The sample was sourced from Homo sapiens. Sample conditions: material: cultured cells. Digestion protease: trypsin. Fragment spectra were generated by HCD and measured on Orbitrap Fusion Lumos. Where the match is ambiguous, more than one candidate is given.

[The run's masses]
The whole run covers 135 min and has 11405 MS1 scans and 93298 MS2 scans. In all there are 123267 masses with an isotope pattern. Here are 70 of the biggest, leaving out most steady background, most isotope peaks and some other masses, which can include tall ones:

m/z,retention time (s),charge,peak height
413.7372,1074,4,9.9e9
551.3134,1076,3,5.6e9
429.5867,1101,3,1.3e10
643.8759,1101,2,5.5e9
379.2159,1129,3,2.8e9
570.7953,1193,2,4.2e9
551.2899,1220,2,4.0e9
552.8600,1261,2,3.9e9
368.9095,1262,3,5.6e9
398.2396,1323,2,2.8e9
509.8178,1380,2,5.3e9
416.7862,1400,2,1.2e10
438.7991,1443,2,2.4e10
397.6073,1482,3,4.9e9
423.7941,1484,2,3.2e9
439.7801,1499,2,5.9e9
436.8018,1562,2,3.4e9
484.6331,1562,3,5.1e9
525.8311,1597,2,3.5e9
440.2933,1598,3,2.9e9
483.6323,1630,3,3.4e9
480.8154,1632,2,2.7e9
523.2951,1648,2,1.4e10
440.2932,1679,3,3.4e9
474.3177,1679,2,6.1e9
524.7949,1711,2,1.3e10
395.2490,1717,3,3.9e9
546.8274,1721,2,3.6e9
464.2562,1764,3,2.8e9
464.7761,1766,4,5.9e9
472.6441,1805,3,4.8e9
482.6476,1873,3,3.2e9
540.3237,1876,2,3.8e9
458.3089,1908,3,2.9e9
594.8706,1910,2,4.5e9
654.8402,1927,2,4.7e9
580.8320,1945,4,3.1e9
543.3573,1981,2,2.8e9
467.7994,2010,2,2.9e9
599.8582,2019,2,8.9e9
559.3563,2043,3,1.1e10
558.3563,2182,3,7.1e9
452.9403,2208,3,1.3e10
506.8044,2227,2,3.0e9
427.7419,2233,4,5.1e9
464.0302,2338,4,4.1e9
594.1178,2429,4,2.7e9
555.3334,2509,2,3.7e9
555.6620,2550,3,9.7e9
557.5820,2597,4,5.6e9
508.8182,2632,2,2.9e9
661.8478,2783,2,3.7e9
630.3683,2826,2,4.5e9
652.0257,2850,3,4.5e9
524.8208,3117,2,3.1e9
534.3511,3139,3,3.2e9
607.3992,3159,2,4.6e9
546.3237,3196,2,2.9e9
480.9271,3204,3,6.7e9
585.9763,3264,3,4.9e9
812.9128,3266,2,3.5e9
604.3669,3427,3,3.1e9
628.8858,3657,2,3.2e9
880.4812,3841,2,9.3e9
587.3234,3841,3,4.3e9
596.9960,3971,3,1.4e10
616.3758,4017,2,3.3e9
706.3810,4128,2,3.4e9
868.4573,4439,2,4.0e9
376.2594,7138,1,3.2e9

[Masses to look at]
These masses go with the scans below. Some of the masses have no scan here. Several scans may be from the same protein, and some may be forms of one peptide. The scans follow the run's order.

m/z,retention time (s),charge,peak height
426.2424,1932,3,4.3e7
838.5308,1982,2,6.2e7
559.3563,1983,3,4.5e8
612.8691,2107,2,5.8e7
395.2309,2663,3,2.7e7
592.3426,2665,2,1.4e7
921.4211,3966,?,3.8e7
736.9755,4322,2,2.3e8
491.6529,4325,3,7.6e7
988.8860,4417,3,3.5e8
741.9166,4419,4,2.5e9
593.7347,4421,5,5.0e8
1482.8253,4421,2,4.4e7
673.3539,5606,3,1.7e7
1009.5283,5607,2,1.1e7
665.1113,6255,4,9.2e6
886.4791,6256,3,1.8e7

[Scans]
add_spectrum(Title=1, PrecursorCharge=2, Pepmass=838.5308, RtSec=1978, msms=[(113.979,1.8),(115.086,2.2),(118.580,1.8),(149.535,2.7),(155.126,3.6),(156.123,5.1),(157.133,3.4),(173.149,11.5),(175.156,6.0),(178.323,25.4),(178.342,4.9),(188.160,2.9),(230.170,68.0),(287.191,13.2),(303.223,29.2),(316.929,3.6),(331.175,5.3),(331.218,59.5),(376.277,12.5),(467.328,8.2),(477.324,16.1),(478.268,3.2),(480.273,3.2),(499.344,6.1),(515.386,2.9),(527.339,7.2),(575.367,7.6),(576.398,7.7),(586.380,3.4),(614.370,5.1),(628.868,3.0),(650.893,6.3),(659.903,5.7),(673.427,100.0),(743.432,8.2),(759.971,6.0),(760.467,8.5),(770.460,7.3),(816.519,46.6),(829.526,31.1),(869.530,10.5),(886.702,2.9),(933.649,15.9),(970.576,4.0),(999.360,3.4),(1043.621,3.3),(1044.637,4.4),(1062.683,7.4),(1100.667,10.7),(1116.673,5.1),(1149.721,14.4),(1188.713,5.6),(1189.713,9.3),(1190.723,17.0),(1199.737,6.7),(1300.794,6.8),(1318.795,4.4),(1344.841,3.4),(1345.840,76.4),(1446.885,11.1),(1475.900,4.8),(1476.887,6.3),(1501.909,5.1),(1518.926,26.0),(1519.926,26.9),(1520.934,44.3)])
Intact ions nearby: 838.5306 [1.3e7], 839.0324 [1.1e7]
ID: [+229.1629]-TPVSEK[+229.1629]VTK[+229.1629]
Assignment confidence: 99%
Could also be: -
Source protein: Albumin (ALB, P02769, Bos taurus), a common contaminant
Assignments:
- y1, 376.277
- y2, 477.324
- y3, 576.398
- y4, 933.649
- y4^2+, 467.328
- y5, 1062.683
- y6, 1149.721
- y6^2+, 575.367
- y8, 1345.840
- y8^2+, 673.427
- b1, 331.218
- b3, 527.339
- b4, 614.370
- b6, 1100.667
- b7, 1199.737
- b8, 1300.794
- b8^2+, 650.893
- a1, 303.223
- a3, 499.344
- a4, 586.380
- precursor-H2O^2+, 829.526
- internal PVSEK[+229.1629], 770.460
- internal PVSEK[+229.1629]V, 869.530
- cleaved tag, 230.170

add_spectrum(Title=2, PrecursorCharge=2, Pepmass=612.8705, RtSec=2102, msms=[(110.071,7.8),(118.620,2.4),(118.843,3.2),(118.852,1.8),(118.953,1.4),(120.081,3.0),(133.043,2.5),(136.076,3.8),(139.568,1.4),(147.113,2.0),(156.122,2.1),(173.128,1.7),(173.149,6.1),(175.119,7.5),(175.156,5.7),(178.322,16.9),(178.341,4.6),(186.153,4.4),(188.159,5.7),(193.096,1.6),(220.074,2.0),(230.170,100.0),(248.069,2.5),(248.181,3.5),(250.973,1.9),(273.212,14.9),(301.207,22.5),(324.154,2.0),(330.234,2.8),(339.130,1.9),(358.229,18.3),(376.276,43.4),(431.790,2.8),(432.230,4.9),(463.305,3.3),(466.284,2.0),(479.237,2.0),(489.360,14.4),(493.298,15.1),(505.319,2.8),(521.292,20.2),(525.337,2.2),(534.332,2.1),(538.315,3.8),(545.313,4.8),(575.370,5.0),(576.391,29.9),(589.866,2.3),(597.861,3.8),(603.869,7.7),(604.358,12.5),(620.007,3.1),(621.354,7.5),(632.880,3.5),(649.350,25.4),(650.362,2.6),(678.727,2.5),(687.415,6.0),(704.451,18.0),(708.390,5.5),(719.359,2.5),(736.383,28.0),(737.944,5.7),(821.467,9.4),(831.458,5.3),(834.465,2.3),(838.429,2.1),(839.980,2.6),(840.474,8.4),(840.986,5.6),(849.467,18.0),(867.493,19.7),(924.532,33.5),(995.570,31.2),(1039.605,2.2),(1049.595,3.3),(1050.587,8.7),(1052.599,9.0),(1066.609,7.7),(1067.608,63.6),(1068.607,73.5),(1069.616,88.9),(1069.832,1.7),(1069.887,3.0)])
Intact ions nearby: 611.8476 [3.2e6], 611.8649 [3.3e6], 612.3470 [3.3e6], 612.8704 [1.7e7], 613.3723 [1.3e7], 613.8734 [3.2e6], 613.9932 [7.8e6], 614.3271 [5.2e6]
ID: [+229.1629]-AGYQSLK[+229.1629]
Assignment confidence: 99%
Could also be: -
Source protein: Poly [ADP-ribose] polymerase 2 (PARP2, Q9UGN5)
Assignments:
- y1, 376.276
- y2, 489.360
- y3, 576.391
- y4, 704.451
- y6, 924.532
- b1, 301.207
- b2, 358.229
- b3, 521.292
- b4, 649.350
- b5, 736.383
- b6, 849.467
- b5-NH3, 719.359
- b6-H2O, 831.458
- a1, 273.212
- a2, 330.234
- a3, 493.298
- a4, 621.354
- a5, 708.390
- a6, 821.467
- precursor-H2O^2+, 603.869
- precursor-NH3^2+, 604.358
- imm Y, 136.076
- cleaved tag, 230.170

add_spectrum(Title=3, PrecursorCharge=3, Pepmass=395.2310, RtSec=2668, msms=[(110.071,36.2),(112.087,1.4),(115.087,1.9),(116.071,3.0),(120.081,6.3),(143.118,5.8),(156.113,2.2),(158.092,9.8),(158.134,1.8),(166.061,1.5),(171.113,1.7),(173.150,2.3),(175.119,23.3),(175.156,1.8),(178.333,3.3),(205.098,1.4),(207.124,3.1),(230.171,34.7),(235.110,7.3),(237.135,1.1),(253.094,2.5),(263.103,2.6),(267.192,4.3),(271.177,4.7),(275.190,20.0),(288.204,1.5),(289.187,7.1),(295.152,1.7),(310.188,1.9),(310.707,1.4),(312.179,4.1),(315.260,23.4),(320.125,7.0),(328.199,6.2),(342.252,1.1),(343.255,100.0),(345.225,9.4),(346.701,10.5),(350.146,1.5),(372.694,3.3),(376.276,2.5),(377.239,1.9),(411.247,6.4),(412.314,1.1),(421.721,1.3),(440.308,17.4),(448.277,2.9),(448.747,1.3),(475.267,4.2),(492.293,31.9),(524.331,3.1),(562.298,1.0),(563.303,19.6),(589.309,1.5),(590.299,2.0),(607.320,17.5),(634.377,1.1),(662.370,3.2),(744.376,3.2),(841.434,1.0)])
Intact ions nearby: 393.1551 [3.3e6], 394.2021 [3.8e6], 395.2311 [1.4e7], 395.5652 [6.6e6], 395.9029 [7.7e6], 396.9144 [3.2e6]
ID: [+229.1629]-IPHDFGLR
Assignment confidence: 99%
Could also be: -
Source protein: Poly [ADP-ribose] polymerase 2 (PARP2, Q9UGN5)
Assignments:
- y1, 175.119
- y2, 288.204
- y3, 345.225
- y4, 492.293
- y5, 607.320
- y6, 744.376
- y6^2+, 372.694
- y7, 841.434
- b1, 343.255
- b2, 440.308
- b3^2+, 289.187
- b4^2+, 346.701
- b6^2+, 448.747
- y1-NH3, 158.092
- y2-NH3, 271.177
- y3-NH3, 328.199
- y4-NH3, 475.267
- y5-H2O, 589.309
- y5-NH3, 590.299
- a1, 315.260
- a2, 412.314
- internal GL-CO, 143.118
- internal GL, 171.113
- internal FG, 205.098
- internal DF-CO, 235.110
- internal HD, 253.094
- internal DF, 263.103
- internal DFG, 320.125
- internal PHD, 350.146
- imm H, 110.071
- imm R-NH3, 112.087
- imm F, 120.081
- cleaved tag, 230.171

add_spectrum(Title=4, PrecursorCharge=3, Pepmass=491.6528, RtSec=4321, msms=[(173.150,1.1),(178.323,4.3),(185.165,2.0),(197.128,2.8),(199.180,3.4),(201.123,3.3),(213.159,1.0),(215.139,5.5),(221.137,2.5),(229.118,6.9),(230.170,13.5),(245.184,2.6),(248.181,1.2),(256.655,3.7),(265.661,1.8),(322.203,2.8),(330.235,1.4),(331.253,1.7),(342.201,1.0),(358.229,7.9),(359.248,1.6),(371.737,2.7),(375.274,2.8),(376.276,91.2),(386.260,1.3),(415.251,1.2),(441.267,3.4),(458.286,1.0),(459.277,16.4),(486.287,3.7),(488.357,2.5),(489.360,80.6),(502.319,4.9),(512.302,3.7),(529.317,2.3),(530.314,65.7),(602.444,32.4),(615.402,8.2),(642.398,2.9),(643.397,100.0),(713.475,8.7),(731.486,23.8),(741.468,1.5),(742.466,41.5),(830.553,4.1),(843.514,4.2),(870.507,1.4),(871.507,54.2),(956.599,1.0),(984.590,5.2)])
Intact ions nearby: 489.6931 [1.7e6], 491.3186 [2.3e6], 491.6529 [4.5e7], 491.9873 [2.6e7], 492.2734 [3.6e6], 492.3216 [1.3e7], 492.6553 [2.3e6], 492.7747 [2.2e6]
ID: [+229.1629]-QTALVELLK[+229.1629]
Assignment confidence: 99%
Could also be: -
Source protein: Albumin (ALB, P02769, Bos taurus), a common contaminant
Assignments:
- y1, 376.276
- y2, 489.360
- y2^2+, 245.184
- y3, 602.444
- y4, 731.486
- y5, 830.553
- b1, 358.229
- b2, 459.277
- b3, 530.314
- b4, 643.397
- b5, 742.466
- b6, 871.507
- b7, 984.590
- y1-NH3, 359.248
- y4-H2O, 713.475
- b2-H2O, 441.267
- b3-H2O, 512.302
- a1, 330.235
- a3, 502.319
- a4, 615.402
- a6, 843.514
- a7, 956.599
- internal LV-CO, 185.165
- internal VE-CO, 201.123
- internal LV, 213.159
- internal VE, 229.118
- internal LVE, 342.201
- cleaved tag, 230.170

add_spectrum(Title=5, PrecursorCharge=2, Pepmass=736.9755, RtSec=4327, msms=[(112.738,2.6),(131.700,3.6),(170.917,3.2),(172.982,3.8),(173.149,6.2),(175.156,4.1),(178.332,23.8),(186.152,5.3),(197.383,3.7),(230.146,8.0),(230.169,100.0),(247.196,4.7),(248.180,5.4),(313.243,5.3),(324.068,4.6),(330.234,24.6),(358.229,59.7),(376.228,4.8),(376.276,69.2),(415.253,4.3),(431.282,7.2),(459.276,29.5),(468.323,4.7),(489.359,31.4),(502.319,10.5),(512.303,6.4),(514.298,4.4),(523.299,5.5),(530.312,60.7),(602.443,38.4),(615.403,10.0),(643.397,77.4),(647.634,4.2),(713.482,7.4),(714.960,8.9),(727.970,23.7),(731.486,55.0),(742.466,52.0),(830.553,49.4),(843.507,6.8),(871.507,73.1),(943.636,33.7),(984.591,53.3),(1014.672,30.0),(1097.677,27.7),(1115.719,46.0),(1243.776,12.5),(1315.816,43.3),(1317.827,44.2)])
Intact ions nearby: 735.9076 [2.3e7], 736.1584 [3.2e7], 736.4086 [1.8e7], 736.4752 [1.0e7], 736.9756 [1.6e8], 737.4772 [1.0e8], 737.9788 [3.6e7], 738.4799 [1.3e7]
Same neutral mass as scan 4, in a different charge state and at about the same time. Recurring here: scan 4's b5, b6, b7, y1, y2, y3, y4 and y5.
ID: [+229.1629]-QTALVELLK[+229.1629]
Assignment confidence: 99%
Could also be: -
Source protein: Albumin (ALB, P02769, Bos taurus), a common contaminant
Assignments:
- y1, 376.276
- y2, 489.359
- y3, 602.443
- y4, 731.486
- y5, 830.553
- y6, 943.636
- y7, 1014.672
- y8, 1115.719
- b1, 358.229
- b2, 459.276
- b3, 530.312
- b4, 643.397
- b5, 742.466
- b6, 871.507
- b7, 984.591
- b8, 1097.677
- y4-H2O, 713.482
- b3-H2O, 512.303
- a1, 330.234
- a2, 431.282
- a3, 502.319
- a4, 615.403
- a6, 843.507
- precursor-H2O^2+, 727.970
- cleaved tag, 230.169

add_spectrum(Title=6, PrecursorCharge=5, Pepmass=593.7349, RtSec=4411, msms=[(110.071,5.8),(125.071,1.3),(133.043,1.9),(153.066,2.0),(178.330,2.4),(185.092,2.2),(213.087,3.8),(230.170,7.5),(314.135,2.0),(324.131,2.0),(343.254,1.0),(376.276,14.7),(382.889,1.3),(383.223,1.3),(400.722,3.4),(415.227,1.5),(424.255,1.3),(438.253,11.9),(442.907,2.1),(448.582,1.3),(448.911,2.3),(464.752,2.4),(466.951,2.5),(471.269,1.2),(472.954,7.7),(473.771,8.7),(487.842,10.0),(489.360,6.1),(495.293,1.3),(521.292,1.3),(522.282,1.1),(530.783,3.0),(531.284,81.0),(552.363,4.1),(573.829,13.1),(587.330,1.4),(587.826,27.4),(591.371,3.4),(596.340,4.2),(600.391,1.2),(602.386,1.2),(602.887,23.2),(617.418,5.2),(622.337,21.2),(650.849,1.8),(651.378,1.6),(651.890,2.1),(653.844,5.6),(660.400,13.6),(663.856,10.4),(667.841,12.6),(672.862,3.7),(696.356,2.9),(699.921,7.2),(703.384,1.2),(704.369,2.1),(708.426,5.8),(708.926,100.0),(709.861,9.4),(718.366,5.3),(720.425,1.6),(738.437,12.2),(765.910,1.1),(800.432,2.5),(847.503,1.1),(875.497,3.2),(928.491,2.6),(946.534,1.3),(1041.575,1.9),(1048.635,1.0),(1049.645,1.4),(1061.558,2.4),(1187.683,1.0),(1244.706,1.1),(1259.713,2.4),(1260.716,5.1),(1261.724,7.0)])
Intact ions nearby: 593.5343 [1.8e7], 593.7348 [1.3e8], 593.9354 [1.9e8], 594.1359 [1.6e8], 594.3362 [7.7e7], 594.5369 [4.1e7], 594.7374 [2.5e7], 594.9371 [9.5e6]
ID: [+229.1629]-LFTFHADIC[+57.0215]TLPDTEK[+229.1629]QIK[+229.1629]
Assignment confidence: 99%
Could also be: -
Source protein: Albumin (ALB, P02769, Bos taurus), a common contaminant
Assignments:
- y1, 376.276
- y2, 489.360
- y3, 617.418
- y4^2+, 487.842
- y5^2+, 552.363
- y6^2+, 602.887
- y7^2+, 660.400
- y8^2+, 708.926
- y8^3+, 472.954
- b1, 343.254
- b3, 591.371
- b4, 738.437
- b5, 875.497
- b5^2+, 438.253
- b6, 946.534
- b6^2+, 473.771
- b7, 1061.558
- b7^2+, 531.284
- b8^2+, 587.826
- b9^2+, 667.841
- b10^2+, 718.366
- y3-NH3, 600.391
- y7-NH3^2+, 651.890
- y8-H2O^2+, 699.921
- b4-H2O, 720.425
- b7-H2O^2+, 522.282
- a5, 847.503
- internal PD-CO, 185.092
- internal PD, 213.087
- internal PDT, 314.135
- internal HAD, 324.131
- internal DTEK[+229.1629], 703.384
- internal PDTEK[+229.1629], 800.432
- internal PDTEK[+229.1629]Q, 928.491
- imm H, 110.071
- imm C(cam), 133.043
- cleaved tag, 230.170

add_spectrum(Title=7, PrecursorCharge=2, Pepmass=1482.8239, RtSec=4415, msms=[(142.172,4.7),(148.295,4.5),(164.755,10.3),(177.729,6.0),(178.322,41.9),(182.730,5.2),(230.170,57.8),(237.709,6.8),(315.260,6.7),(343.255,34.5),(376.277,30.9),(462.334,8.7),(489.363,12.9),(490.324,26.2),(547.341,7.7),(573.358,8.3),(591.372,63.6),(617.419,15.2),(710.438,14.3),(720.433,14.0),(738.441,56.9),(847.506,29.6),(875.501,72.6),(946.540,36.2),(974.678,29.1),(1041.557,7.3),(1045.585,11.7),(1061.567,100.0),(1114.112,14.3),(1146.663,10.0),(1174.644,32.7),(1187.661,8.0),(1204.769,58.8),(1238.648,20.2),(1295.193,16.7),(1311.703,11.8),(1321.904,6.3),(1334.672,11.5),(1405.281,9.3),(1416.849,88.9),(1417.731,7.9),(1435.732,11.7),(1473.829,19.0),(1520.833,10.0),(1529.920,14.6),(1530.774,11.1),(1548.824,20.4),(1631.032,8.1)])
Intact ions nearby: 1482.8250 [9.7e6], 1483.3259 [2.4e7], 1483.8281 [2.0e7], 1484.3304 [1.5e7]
The same neutral mass as scan 6, in a different charge state and at about the same time. The peaks in common include scan 6's b3, b4, b5, b6, b7, y1, y2 and y3.
ID: [+229.1629]-LFTFHADIC[+57.0215]TLPDTEK[+229.1629]QIK[+229.1629]
Assignment confidence: 99%
Could also be: -
Source protein: Albumin (ALB, P02769, Bos taurus), a common contaminant
Assignments:
- y1, 376.277
- y2, 489.363
- y3, 617.419
- y4, 974.678
- y6, 1204.769
- y8, 1416.849
- y9, 1529.920
- y14^2+, 1045.585
- y15^2+, 1114.112
- y16^2+, 1187.661
- y18^2+, 1311.703
- b1, 343.255
- b2, 490.324
- b3, 591.372
- b4, 738.441
- b5, 875.501
- b6, 946.540
- b7, 1061.567
- b8, 1174.644
- b9, 1334.672
- b10, 1435.732
- b11, 1548.824
- b17^2+, 1238.648
- b18^2+, 1295.193
- b3-H2O, 573.358
- b4-H2O, 720.433
- b10-H2O, 1417.731
- a1, 315.260
- a2, 462.334
- a5, 847.506
- precursor-H2O^2+, 1473.829
- cleaved tag, 230.170

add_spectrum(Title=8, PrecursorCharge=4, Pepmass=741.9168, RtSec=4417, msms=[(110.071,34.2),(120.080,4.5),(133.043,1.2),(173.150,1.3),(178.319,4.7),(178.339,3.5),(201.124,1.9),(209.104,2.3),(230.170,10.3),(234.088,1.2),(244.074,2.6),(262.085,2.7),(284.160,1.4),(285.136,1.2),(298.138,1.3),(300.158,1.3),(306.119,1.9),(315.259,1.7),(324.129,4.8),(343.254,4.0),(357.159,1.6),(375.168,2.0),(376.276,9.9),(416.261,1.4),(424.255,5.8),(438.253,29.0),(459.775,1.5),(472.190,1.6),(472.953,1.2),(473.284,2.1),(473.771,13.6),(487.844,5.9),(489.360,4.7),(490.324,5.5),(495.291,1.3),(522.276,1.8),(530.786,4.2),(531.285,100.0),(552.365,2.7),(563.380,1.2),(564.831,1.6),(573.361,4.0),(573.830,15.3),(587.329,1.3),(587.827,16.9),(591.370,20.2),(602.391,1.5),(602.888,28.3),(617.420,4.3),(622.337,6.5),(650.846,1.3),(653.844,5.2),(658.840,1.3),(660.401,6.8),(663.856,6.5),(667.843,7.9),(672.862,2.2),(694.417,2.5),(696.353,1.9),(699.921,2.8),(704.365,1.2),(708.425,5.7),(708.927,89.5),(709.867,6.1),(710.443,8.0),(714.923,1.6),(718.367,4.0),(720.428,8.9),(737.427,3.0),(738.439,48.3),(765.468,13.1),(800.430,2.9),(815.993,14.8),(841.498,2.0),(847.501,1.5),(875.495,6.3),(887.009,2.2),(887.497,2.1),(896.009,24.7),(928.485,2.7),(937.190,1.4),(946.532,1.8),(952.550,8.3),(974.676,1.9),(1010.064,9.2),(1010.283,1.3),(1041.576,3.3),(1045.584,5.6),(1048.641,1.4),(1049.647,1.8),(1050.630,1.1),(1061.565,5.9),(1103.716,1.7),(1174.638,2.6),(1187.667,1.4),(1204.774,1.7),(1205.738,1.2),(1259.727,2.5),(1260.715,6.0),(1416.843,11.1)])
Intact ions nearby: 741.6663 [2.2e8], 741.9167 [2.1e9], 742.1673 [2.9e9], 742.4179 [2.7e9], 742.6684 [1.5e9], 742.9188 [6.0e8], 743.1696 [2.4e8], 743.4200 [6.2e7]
The same neutral mass as scan 6, at another charge and at about the same time. Shared peaks include scan 6's y2, y3, y4^2+, y5^2+, y6^2+, y7^2+, y8^2+ and y8^3+.
ID: [+229.1629]-LFTFHADIC[+57.0215]TLPDTEK[+229.1629]QIK[+229.1629]
Assignment confidence: 99%
Could also be: -
Source protein: Albumin (ALB, P02769, Bos taurus), a common contaminant
Assignments:
- y1, 376.276
- y2, 489.360
- y3, 617.420
- y4, 974.676
- y4^2+, 487.844
- y5, 1103.716
- y5^2+, 552.365
- y6, 1204.774
- y6^2+, 602.888
- y7^2+, 660.401
- y8, 1416.843
- y8^2+, 708.927
- y8^3+, 472.953
- y9^2+, 765.468
- y10^2+, 815.993
- y11^2+, 896.009
- y12^2+, 952.550
- y13^2+, 1010.064
- y14^2+, 1045.584
- b1, 343.254
- b2, 490.324
- b3, 591.370
- b4, 738.439
- b5, 875.495
- b5^2+, 438.253
- b6, 946.532
- b6^2+, 473.771
- b7, 1061.565
- b7^2+, 531.285
- b8, 1174.638
- b8^2+, 587.827
- b9^2+, 667.843
- b10^2+, 718.367
- y8-H2O^2+, 699.921
- y11-H2O^2+, 887.009
- y11-NH3^2+, 887.497
- b3-H2O, 573.361
- b4-H2O, 720.428
- b7-H2O^2+, 522.276
- b9-H2O^2+, 658.840
- a1, 315.259
- a3, 563.380
- a4, 710.443
- a5, 847.501
- internal HA, 209.104
- internal C[+57.0215]T-H2O, 244.074
- internal C[+57.0215]T, 262.085
- internal FH, 285.136
- internal ADI, 300.158
- internal HAD, 324.129
- internal IC[+57.0215]T-H2O, 357.159
- internal IC[+57.0215]T, 375.168
- internal PDTEK[+229.1629], 800.430
- imm H, 110.071
- imm F, 120.080
- imm C(cam), 133.043
- cleaved tag, 230.170
- y8^3+ isotope, 473.284

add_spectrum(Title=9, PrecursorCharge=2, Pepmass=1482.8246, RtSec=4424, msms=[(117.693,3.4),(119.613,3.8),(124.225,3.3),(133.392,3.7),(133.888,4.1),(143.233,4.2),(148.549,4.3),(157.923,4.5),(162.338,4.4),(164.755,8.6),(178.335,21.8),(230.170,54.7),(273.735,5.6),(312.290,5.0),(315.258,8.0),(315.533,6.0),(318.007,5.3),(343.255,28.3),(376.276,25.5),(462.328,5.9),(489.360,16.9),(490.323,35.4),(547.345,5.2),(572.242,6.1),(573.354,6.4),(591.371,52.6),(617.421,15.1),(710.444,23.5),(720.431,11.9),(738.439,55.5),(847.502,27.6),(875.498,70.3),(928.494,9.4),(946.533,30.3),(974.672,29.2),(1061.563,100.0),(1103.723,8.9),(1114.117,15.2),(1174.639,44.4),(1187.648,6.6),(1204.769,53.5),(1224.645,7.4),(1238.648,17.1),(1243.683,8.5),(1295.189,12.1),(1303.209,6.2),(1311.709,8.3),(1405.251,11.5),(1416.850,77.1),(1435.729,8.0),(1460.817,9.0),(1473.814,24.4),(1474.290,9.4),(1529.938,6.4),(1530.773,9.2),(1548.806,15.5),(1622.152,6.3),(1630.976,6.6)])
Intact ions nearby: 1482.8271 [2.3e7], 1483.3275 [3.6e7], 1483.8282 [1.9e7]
Same precursor as scan 7 and at about the same time. Recurring here: scan 7's y3, y4, y6, y8, y9, y15^2+, y16^2+ and y18^2+.
ID: [+229.1629]-LFTFHADIC[+57.0215]TLPDTEK[+229.1629]QIK[+229.1629]
Assignment confidence: 99%
Could also be: -
Source protein: Albumin (ALB, P02769, Bos taurus), a common contaminant
Assignments:
- y1, 376.276
- y2, 489.360
- y3, 617.421
- y4, 974.672
- y5, 1103.723
- y6, 1204.769
- y8, 1416.850
- y9, 1529.938
- y10, 1630.976
- y15^2+, 1114.117
- y16^2+, 1187.648
- y18^2+, 1311.709
- b1, 343.255
- b2, 490.323
- b3, 591.371
- b4, 738.439
- b5, 875.498
- b6, 946.533
- b7, 1061.563
- b8, 1174.639
- b10, 1435.729
- b11, 1548.806
- b17^2+, 1238.648
- b18^2+, 1295.189
- y18-NH3^2+, 1303.209
- b3-H2O, 573.354
- b4-H2O, 720.431
- a1, 315.258
- a2, 462.328
- a4, 710.444
- a5, 847.502
- precursor-H2O^2+, 1473.814
- internal PDTEK[+229.1629]Q, 928.494
- cleaved tag, 230.170

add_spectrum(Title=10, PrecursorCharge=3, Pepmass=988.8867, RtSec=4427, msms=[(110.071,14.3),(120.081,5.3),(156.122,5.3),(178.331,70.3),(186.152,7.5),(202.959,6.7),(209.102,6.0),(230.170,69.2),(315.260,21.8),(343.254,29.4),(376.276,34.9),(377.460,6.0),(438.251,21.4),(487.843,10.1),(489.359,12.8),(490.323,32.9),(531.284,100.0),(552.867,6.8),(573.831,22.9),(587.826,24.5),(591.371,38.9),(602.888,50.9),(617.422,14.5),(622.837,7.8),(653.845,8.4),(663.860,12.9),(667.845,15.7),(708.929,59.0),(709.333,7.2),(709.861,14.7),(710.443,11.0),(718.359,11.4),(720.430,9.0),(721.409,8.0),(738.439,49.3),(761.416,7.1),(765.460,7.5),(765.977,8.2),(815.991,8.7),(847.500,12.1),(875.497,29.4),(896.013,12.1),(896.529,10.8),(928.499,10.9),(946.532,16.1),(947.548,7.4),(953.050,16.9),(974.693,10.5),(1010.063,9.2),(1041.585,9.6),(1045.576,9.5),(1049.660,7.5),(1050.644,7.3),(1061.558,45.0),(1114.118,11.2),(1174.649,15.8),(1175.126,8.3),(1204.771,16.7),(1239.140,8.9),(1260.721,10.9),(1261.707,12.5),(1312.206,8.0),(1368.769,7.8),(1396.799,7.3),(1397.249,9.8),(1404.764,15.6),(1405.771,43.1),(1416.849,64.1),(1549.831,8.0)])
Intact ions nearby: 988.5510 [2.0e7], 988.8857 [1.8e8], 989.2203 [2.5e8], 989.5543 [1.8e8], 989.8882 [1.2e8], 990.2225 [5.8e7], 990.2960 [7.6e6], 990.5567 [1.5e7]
The same neutral mass as scan 6, at another charge and at about the same time. Recurring here: that scan's b9^2+, b10^2+, y1, y2, y3, y4^2+, y6^2+ and y8^2+.
ID: [+229.1629]-LFTFHADIC[+57.0215]TLPDTEK[+229.1629]QIK[+229.1629]
Assignment confidence: 99%
Could also be: -
Source protein: Albumin (ALB, P02769, Bos taurus), a common contaminant
Assignments:
- y1, 376.276
- y2, 489.359
- y3, 617.422
- y4^2+, 487.843
- y6, 1204.771
- y6^2+, 602.888
- y8, 1416.849
- y8^2+, 708.929
- y9^2+, 765.460
- y10^2+, 815.991
- y11^2+, 896.013
- y13^2+, 1010.063
- y14^2+, 1045.576
- y15^2+, 1114.118
- b1, 343.254
- b2, 490.323
- b3, 591.371
- b4, 738.439
- b5, 875.497
- b5^2+, 438.251
- b6, 946.532
- b7, 1061.558
- b7^2+, 531.284
- b8, 1174.649
- b8^2+, 587.826
- b9^2+, 667.845
- b10^2+, 718.359
- b4-H2O, 720.430
- a1, 315.260
- a4, 710.443
- a5, 847.500
- internal HA, 209.102
- internal PDTEK[+229.1629]Q, 928.499
- imm H, 110.071
- imm F, 120.081
- cleaved tag, 230.170

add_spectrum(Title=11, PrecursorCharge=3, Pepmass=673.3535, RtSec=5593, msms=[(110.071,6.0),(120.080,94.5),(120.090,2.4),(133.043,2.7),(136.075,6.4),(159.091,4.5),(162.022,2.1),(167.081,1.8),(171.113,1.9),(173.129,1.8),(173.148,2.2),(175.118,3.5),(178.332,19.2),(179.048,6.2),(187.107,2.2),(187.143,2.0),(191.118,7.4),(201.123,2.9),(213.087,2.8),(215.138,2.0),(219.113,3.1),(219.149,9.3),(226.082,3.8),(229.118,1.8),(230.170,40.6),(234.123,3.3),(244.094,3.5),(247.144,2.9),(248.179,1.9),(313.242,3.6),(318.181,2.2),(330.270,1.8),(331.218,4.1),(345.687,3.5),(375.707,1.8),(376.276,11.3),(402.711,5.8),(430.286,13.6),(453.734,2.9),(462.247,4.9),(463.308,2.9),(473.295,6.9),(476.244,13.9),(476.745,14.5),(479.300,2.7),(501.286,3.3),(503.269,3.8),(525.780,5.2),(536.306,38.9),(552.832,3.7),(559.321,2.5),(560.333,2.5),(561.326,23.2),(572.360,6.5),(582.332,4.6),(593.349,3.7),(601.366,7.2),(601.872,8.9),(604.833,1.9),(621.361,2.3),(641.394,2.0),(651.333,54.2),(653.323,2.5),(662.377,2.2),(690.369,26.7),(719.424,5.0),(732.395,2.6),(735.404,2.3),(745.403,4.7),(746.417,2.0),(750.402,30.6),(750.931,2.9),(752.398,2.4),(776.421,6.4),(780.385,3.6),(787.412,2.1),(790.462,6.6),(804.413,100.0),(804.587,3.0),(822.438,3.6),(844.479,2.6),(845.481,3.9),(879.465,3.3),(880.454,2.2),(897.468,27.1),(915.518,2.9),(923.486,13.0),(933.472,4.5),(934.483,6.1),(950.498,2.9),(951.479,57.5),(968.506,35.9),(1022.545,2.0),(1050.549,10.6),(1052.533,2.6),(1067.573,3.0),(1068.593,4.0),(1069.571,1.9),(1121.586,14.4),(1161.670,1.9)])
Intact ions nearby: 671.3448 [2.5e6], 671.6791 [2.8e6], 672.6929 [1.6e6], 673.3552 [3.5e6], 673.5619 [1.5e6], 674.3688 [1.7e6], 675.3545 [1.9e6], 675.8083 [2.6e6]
ID: [+229.1629]-TVMENFVAFVDK[+229.1629]C[+57.0215]
Assignment confidence: 99%
Could also be: -
Source protein: Albumin (ALB, P02769, Bos taurus), a common contaminant
Assignments:
- y1, 179.048
- y2, 536.306
- y3, 651.333
- y4, 750.402
- y4^2+, 375.707
- y5, 897.468
- y6, 968.506
- y7, 1067.573
- b1, 331.218
- b2, 430.286
- b3, 561.326
- b4, 690.369
- b5, 804.413
- b6, 951.479
- b7, 1050.549
- b8, 1121.586
- y4-H2O, 732.395
- y5-H2O, 879.465
- y6-H2O, 950.498
- y6-NH3^2+, 476.244
- y7-NH3^2+, 525.780
- b6-H2O, 933.472
- a4, 662.377
- a5, 776.421
- a6, 923.486
- internal VA, 171.113
- internal AF-CO, 191.118
- internal AF, 219.113
- internal FV-CO, 219.149
- internal EN-H2O, 226.082
- internal EN, 244.094
- internal FV, 247.144
- internal FVA, 318.181
- internal DK[+229.1629], 473.295
- internal VDK[+229.1629], 572.360
- internal FVDK[+229.1629], 719.424
- imm F, 120.080
- imm C(cam), 133.043
- cleaved tag, 230.170
- y6-NH3^2+ isotope, 476.745

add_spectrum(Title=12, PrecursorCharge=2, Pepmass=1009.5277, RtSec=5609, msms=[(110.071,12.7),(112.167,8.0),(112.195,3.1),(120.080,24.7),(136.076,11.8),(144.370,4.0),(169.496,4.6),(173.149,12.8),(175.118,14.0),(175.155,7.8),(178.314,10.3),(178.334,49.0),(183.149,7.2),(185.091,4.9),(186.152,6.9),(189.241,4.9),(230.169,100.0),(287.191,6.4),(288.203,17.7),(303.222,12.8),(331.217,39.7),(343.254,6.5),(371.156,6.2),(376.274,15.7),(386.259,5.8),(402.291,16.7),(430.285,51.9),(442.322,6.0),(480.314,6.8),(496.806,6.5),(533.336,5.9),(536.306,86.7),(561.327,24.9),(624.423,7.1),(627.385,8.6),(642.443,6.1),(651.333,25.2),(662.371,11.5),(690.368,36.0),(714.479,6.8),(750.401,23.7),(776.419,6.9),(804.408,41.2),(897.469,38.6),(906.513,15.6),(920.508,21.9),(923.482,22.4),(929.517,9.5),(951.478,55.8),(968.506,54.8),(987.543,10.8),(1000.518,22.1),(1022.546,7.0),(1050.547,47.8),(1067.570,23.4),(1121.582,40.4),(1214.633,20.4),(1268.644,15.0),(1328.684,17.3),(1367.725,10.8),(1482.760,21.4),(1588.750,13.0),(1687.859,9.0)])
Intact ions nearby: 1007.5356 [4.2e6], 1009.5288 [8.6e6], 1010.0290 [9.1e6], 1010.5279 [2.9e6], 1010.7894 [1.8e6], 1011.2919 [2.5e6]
The same neutral mass as scan 11, in a different charge state and at about the same time. The peaks in common include that scan's b7, b8, y2, y3, y4, y5, y6 and y7.
ID: [+229.1629]-TVMENFVAFVDK[+229.1629]C[+57.0215]
Assignment confidence: 99%
Could also be: -
Source protein: Albumin (ALB, P02769, Bos taurus), a common contaminant
Assignments:
- y2, 536.306
- y3, 651.333
- y4, 750.401
- y5, 897.469
- y6, 968.506
- y7, 1067.570
- y8, 1214.633
- y9, 1328.684
- b1, 331.217
- b2, 430.285
- b3, 561.327
- b4, 690.368
- b5, 804.408
- b6, 951.478
- b7, 1050.547
- b8, 1121.582
- b9, 1268.644
- b10, 1367.725
- b11, 1482.760
- b12^2+, 920.508
- a1, 303.222
- a2, 402.291
- a3, 533.336
- a4, 662.371
- a5, 776.419
- a6, 923.482
- a7, 1022.546
- precursor-H2O^2+, 1000.518
- imm F, 120.080
- cleaved tag, 230.169

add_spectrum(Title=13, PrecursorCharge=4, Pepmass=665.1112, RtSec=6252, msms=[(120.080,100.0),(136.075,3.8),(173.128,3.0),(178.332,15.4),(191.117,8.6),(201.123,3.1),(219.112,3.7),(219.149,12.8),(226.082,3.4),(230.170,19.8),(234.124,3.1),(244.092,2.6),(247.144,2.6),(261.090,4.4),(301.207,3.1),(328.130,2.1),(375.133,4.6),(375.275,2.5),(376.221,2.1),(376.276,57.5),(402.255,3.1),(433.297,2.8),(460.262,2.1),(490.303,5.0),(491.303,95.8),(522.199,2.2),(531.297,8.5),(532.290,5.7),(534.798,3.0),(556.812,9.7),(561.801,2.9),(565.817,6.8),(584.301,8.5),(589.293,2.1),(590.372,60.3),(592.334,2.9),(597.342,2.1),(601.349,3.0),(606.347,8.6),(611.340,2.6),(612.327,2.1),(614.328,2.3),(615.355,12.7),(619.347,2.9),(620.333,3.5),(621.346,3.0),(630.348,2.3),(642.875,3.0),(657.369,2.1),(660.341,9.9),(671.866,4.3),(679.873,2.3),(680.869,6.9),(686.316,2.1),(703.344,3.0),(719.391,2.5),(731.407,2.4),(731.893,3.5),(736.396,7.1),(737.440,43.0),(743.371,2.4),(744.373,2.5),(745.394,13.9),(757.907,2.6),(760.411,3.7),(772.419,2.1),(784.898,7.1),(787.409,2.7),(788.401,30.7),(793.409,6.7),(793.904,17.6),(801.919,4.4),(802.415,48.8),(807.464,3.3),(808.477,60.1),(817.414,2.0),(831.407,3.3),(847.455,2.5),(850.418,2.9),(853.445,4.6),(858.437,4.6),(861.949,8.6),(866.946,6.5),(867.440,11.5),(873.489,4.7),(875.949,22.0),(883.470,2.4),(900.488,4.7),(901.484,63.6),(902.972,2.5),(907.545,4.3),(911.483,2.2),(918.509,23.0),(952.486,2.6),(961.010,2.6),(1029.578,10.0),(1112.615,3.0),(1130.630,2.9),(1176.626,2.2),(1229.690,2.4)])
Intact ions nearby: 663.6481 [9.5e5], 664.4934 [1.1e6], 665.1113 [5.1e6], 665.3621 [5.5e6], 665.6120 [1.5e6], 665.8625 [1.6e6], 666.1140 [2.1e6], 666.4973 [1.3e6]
ID: ATEEQLK[+229.1629]TVMENFVAFVDK[+229.1629]
Assignment confidence: 99%
Could also be: -
Source protein: Albumin (ALB, P02769, Bos taurus), a common contaminant
Assignments:
- y1, 376.276
- y2, 491.303
- y3, 590.372
- y4, 737.440
- y5, 808.477
- y6, 907.545
- b7, 1029.578
- b8, 1130.630
- b8^2+, 565.817
- b9, 1229.690
- b9^2+, 615.355
- b10^2+, 680.869
- b11^2+, 745.394
- b12^2+, 802.415
- b13^2+, 875.949
- b15^2+, 961.010
- b8-H2O, 1112.615
- b8-H2O^2+, 556.812
- b9-H2O^2+, 606.347
- b10-H2O^2+, 671.866
- b12-H2O^2+, 793.409
- b12-NH3^2+, 793.904
- b13-H2O^2+, 866.946
- b13-NH3^2+, 867.440
- b15-NH3^2+, 952.486
- internal TV-CO, 173.128
- internal AF-CO, 191.117
- internal TV, 201.123
- internal AF, 219.112
- internal FV-CO, 219.149
- internal EN-H2O, 226.082
- internal EN, 244.092
- internal FV, 247.144
- internal ME, 261.090
- internal MEN, 375.133
- internal MENF, 522.199
- imm F, 120.080
- cleaved tag, 230.170

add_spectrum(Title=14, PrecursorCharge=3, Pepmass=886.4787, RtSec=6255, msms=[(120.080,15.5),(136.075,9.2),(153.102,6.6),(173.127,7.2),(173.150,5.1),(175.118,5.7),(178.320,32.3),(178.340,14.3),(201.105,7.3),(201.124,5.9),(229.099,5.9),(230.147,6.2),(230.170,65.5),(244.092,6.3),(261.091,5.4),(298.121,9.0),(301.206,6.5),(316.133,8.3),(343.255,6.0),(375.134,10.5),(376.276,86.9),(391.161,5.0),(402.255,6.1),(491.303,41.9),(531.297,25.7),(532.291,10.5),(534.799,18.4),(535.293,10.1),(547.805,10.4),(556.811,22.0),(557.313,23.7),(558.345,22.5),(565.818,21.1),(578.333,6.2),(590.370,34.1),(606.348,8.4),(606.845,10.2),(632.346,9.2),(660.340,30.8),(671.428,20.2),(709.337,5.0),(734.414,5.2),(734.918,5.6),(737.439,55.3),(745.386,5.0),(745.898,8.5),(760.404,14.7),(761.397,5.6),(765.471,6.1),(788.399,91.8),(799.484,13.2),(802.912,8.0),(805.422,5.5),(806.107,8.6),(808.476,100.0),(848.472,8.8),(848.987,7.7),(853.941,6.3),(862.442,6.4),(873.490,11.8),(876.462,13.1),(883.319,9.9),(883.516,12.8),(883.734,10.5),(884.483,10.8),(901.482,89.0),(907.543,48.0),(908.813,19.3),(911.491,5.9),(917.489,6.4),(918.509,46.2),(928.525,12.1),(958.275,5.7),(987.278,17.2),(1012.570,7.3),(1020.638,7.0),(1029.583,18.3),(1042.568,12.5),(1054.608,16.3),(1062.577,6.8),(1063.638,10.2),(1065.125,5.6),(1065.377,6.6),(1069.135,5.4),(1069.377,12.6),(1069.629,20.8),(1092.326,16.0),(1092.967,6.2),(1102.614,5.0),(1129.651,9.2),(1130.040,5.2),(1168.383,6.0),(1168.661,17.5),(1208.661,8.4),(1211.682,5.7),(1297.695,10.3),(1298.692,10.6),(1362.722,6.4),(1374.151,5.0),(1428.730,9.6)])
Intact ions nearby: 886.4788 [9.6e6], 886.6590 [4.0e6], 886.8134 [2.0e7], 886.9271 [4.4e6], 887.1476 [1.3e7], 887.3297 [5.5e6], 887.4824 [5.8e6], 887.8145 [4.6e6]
Same neutral mass as scan 13, in a different charge state and at about the same time. Recurring here: scan 13's b8^2+, b11^2+, y1, y2, y3, y4, y5 and y6.
ID: ATEEQLK[+229.1629]TVMENFVAFVDK[+229.1629]
Assignment confidence: 99%
Could also be: -
Source protein: Albumin (ALB, P02769, Bos taurus), a common contaminant
Assignments:
- y1, 376.276
- y2, 491.303
- y3, 590.370
- y4, 737.439
- y5, 808.476
- y6, 907.543
- y7, 1054.608
- y8, 1168.661
- y9, 1297.695
- y10, 1428.730
- b7, 1029.583
- b8^2+, 565.818
- b11^2+, 745.386
- b8-H2O^2+, 556.811
- b9-H2O, 1211.682
- b9-H2O^2+, 606.348
- b9-NH3^2+, 606.845
- internal MEN, 375.134
- internal ENF, 391.161
- imm F, 120.080
- cleaved tag, 230.170
- b8-H2O^2+ isotope, 557.313
- y9 isotope, 1298.692

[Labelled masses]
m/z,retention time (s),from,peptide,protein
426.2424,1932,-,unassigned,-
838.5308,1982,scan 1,[+229.1629]-TPVSEK[+229.1629]VTK[+229.1629],"ALB of Bos taurus, a contaminant"
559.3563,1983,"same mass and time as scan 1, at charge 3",[+229.1629]-TPVSEK[+229.1629]VTK[+229.1629],"ALB of Bos taurus, a contaminant"
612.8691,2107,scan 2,[+229.1629]-AGYQSLK[+229.1629],PARP2
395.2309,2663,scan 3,[+229.1629]-IPHDFGLR,PARP2
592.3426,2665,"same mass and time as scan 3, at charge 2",[+229.1629]-IPHDFGLR,PARP2
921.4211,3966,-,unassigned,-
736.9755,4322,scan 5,[+229.1629]-QTALVELLK[+229.1629],"ALB of Bos taurus, a contaminant"
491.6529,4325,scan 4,[+229.1629]-QTALVELLK[+229.1629],"ALB of Bos taurus, a contaminant"
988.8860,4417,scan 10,[+229.1629]-LFTFHADIC[+57.0215]TLPDTEK[+229.1629]QIK[+229.1629],"ALB of Bos taurus, a contaminant"
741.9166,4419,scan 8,[+229.1629]-LFTFHADIC[+57.0215]TLPDTEK[+229.1629]QIK[+229.1629],"ALB of Bos taurus, a contaminant"
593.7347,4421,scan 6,[+229.1629]-LFTFHADIC[+57.0215]TLPDTEK[+229.1629]QIK[+229.1629],"ALB of Bos taurus, a contaminant"
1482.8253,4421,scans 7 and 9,[+229.1629]-LFTFHADIC[+57.0215]TLPDTEK[+229.1629]QIK[+229.1629],"ALB of Bos taurus, a contaminant"
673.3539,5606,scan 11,[+229.1629]-TVMENFVAFVDK[+229.1629]C[+57.0215],"ALB of Bos taurus, a contaminant"
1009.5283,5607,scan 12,[+229.1629]-TVMENFVAFVDK[+229.1629]C[+57.0215],"ALB of Bos taurus, a contaminant"
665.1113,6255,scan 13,ATEEQLK[+229.1629]TVMENFVAFVDK[+229.1629],"ALB of Bos taurus, a contaminant"
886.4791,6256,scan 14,ATEEQLK[+229.1629]TVMENFVAFVDK[+229.1629],"ALB of Bos taurus, a contaminant"

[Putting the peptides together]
- Scans 1, 4, 5, 6, 7, 8, 9, 10, 11, 12, 13 and 14: 5 peptides of Albumin (ALB, P02769, Bos taurus), a common contaminant. These scans cover residues 490-498, 529-547, 549-557 and 562-581 of its 607 residues.
- Scans 2 and 3: 2 peptides of Poly [ADP-ribose] polymerase 2 (PARP2, Q9UGN5). These scans cover residues 277-283 and 309-316 of its 583 residues.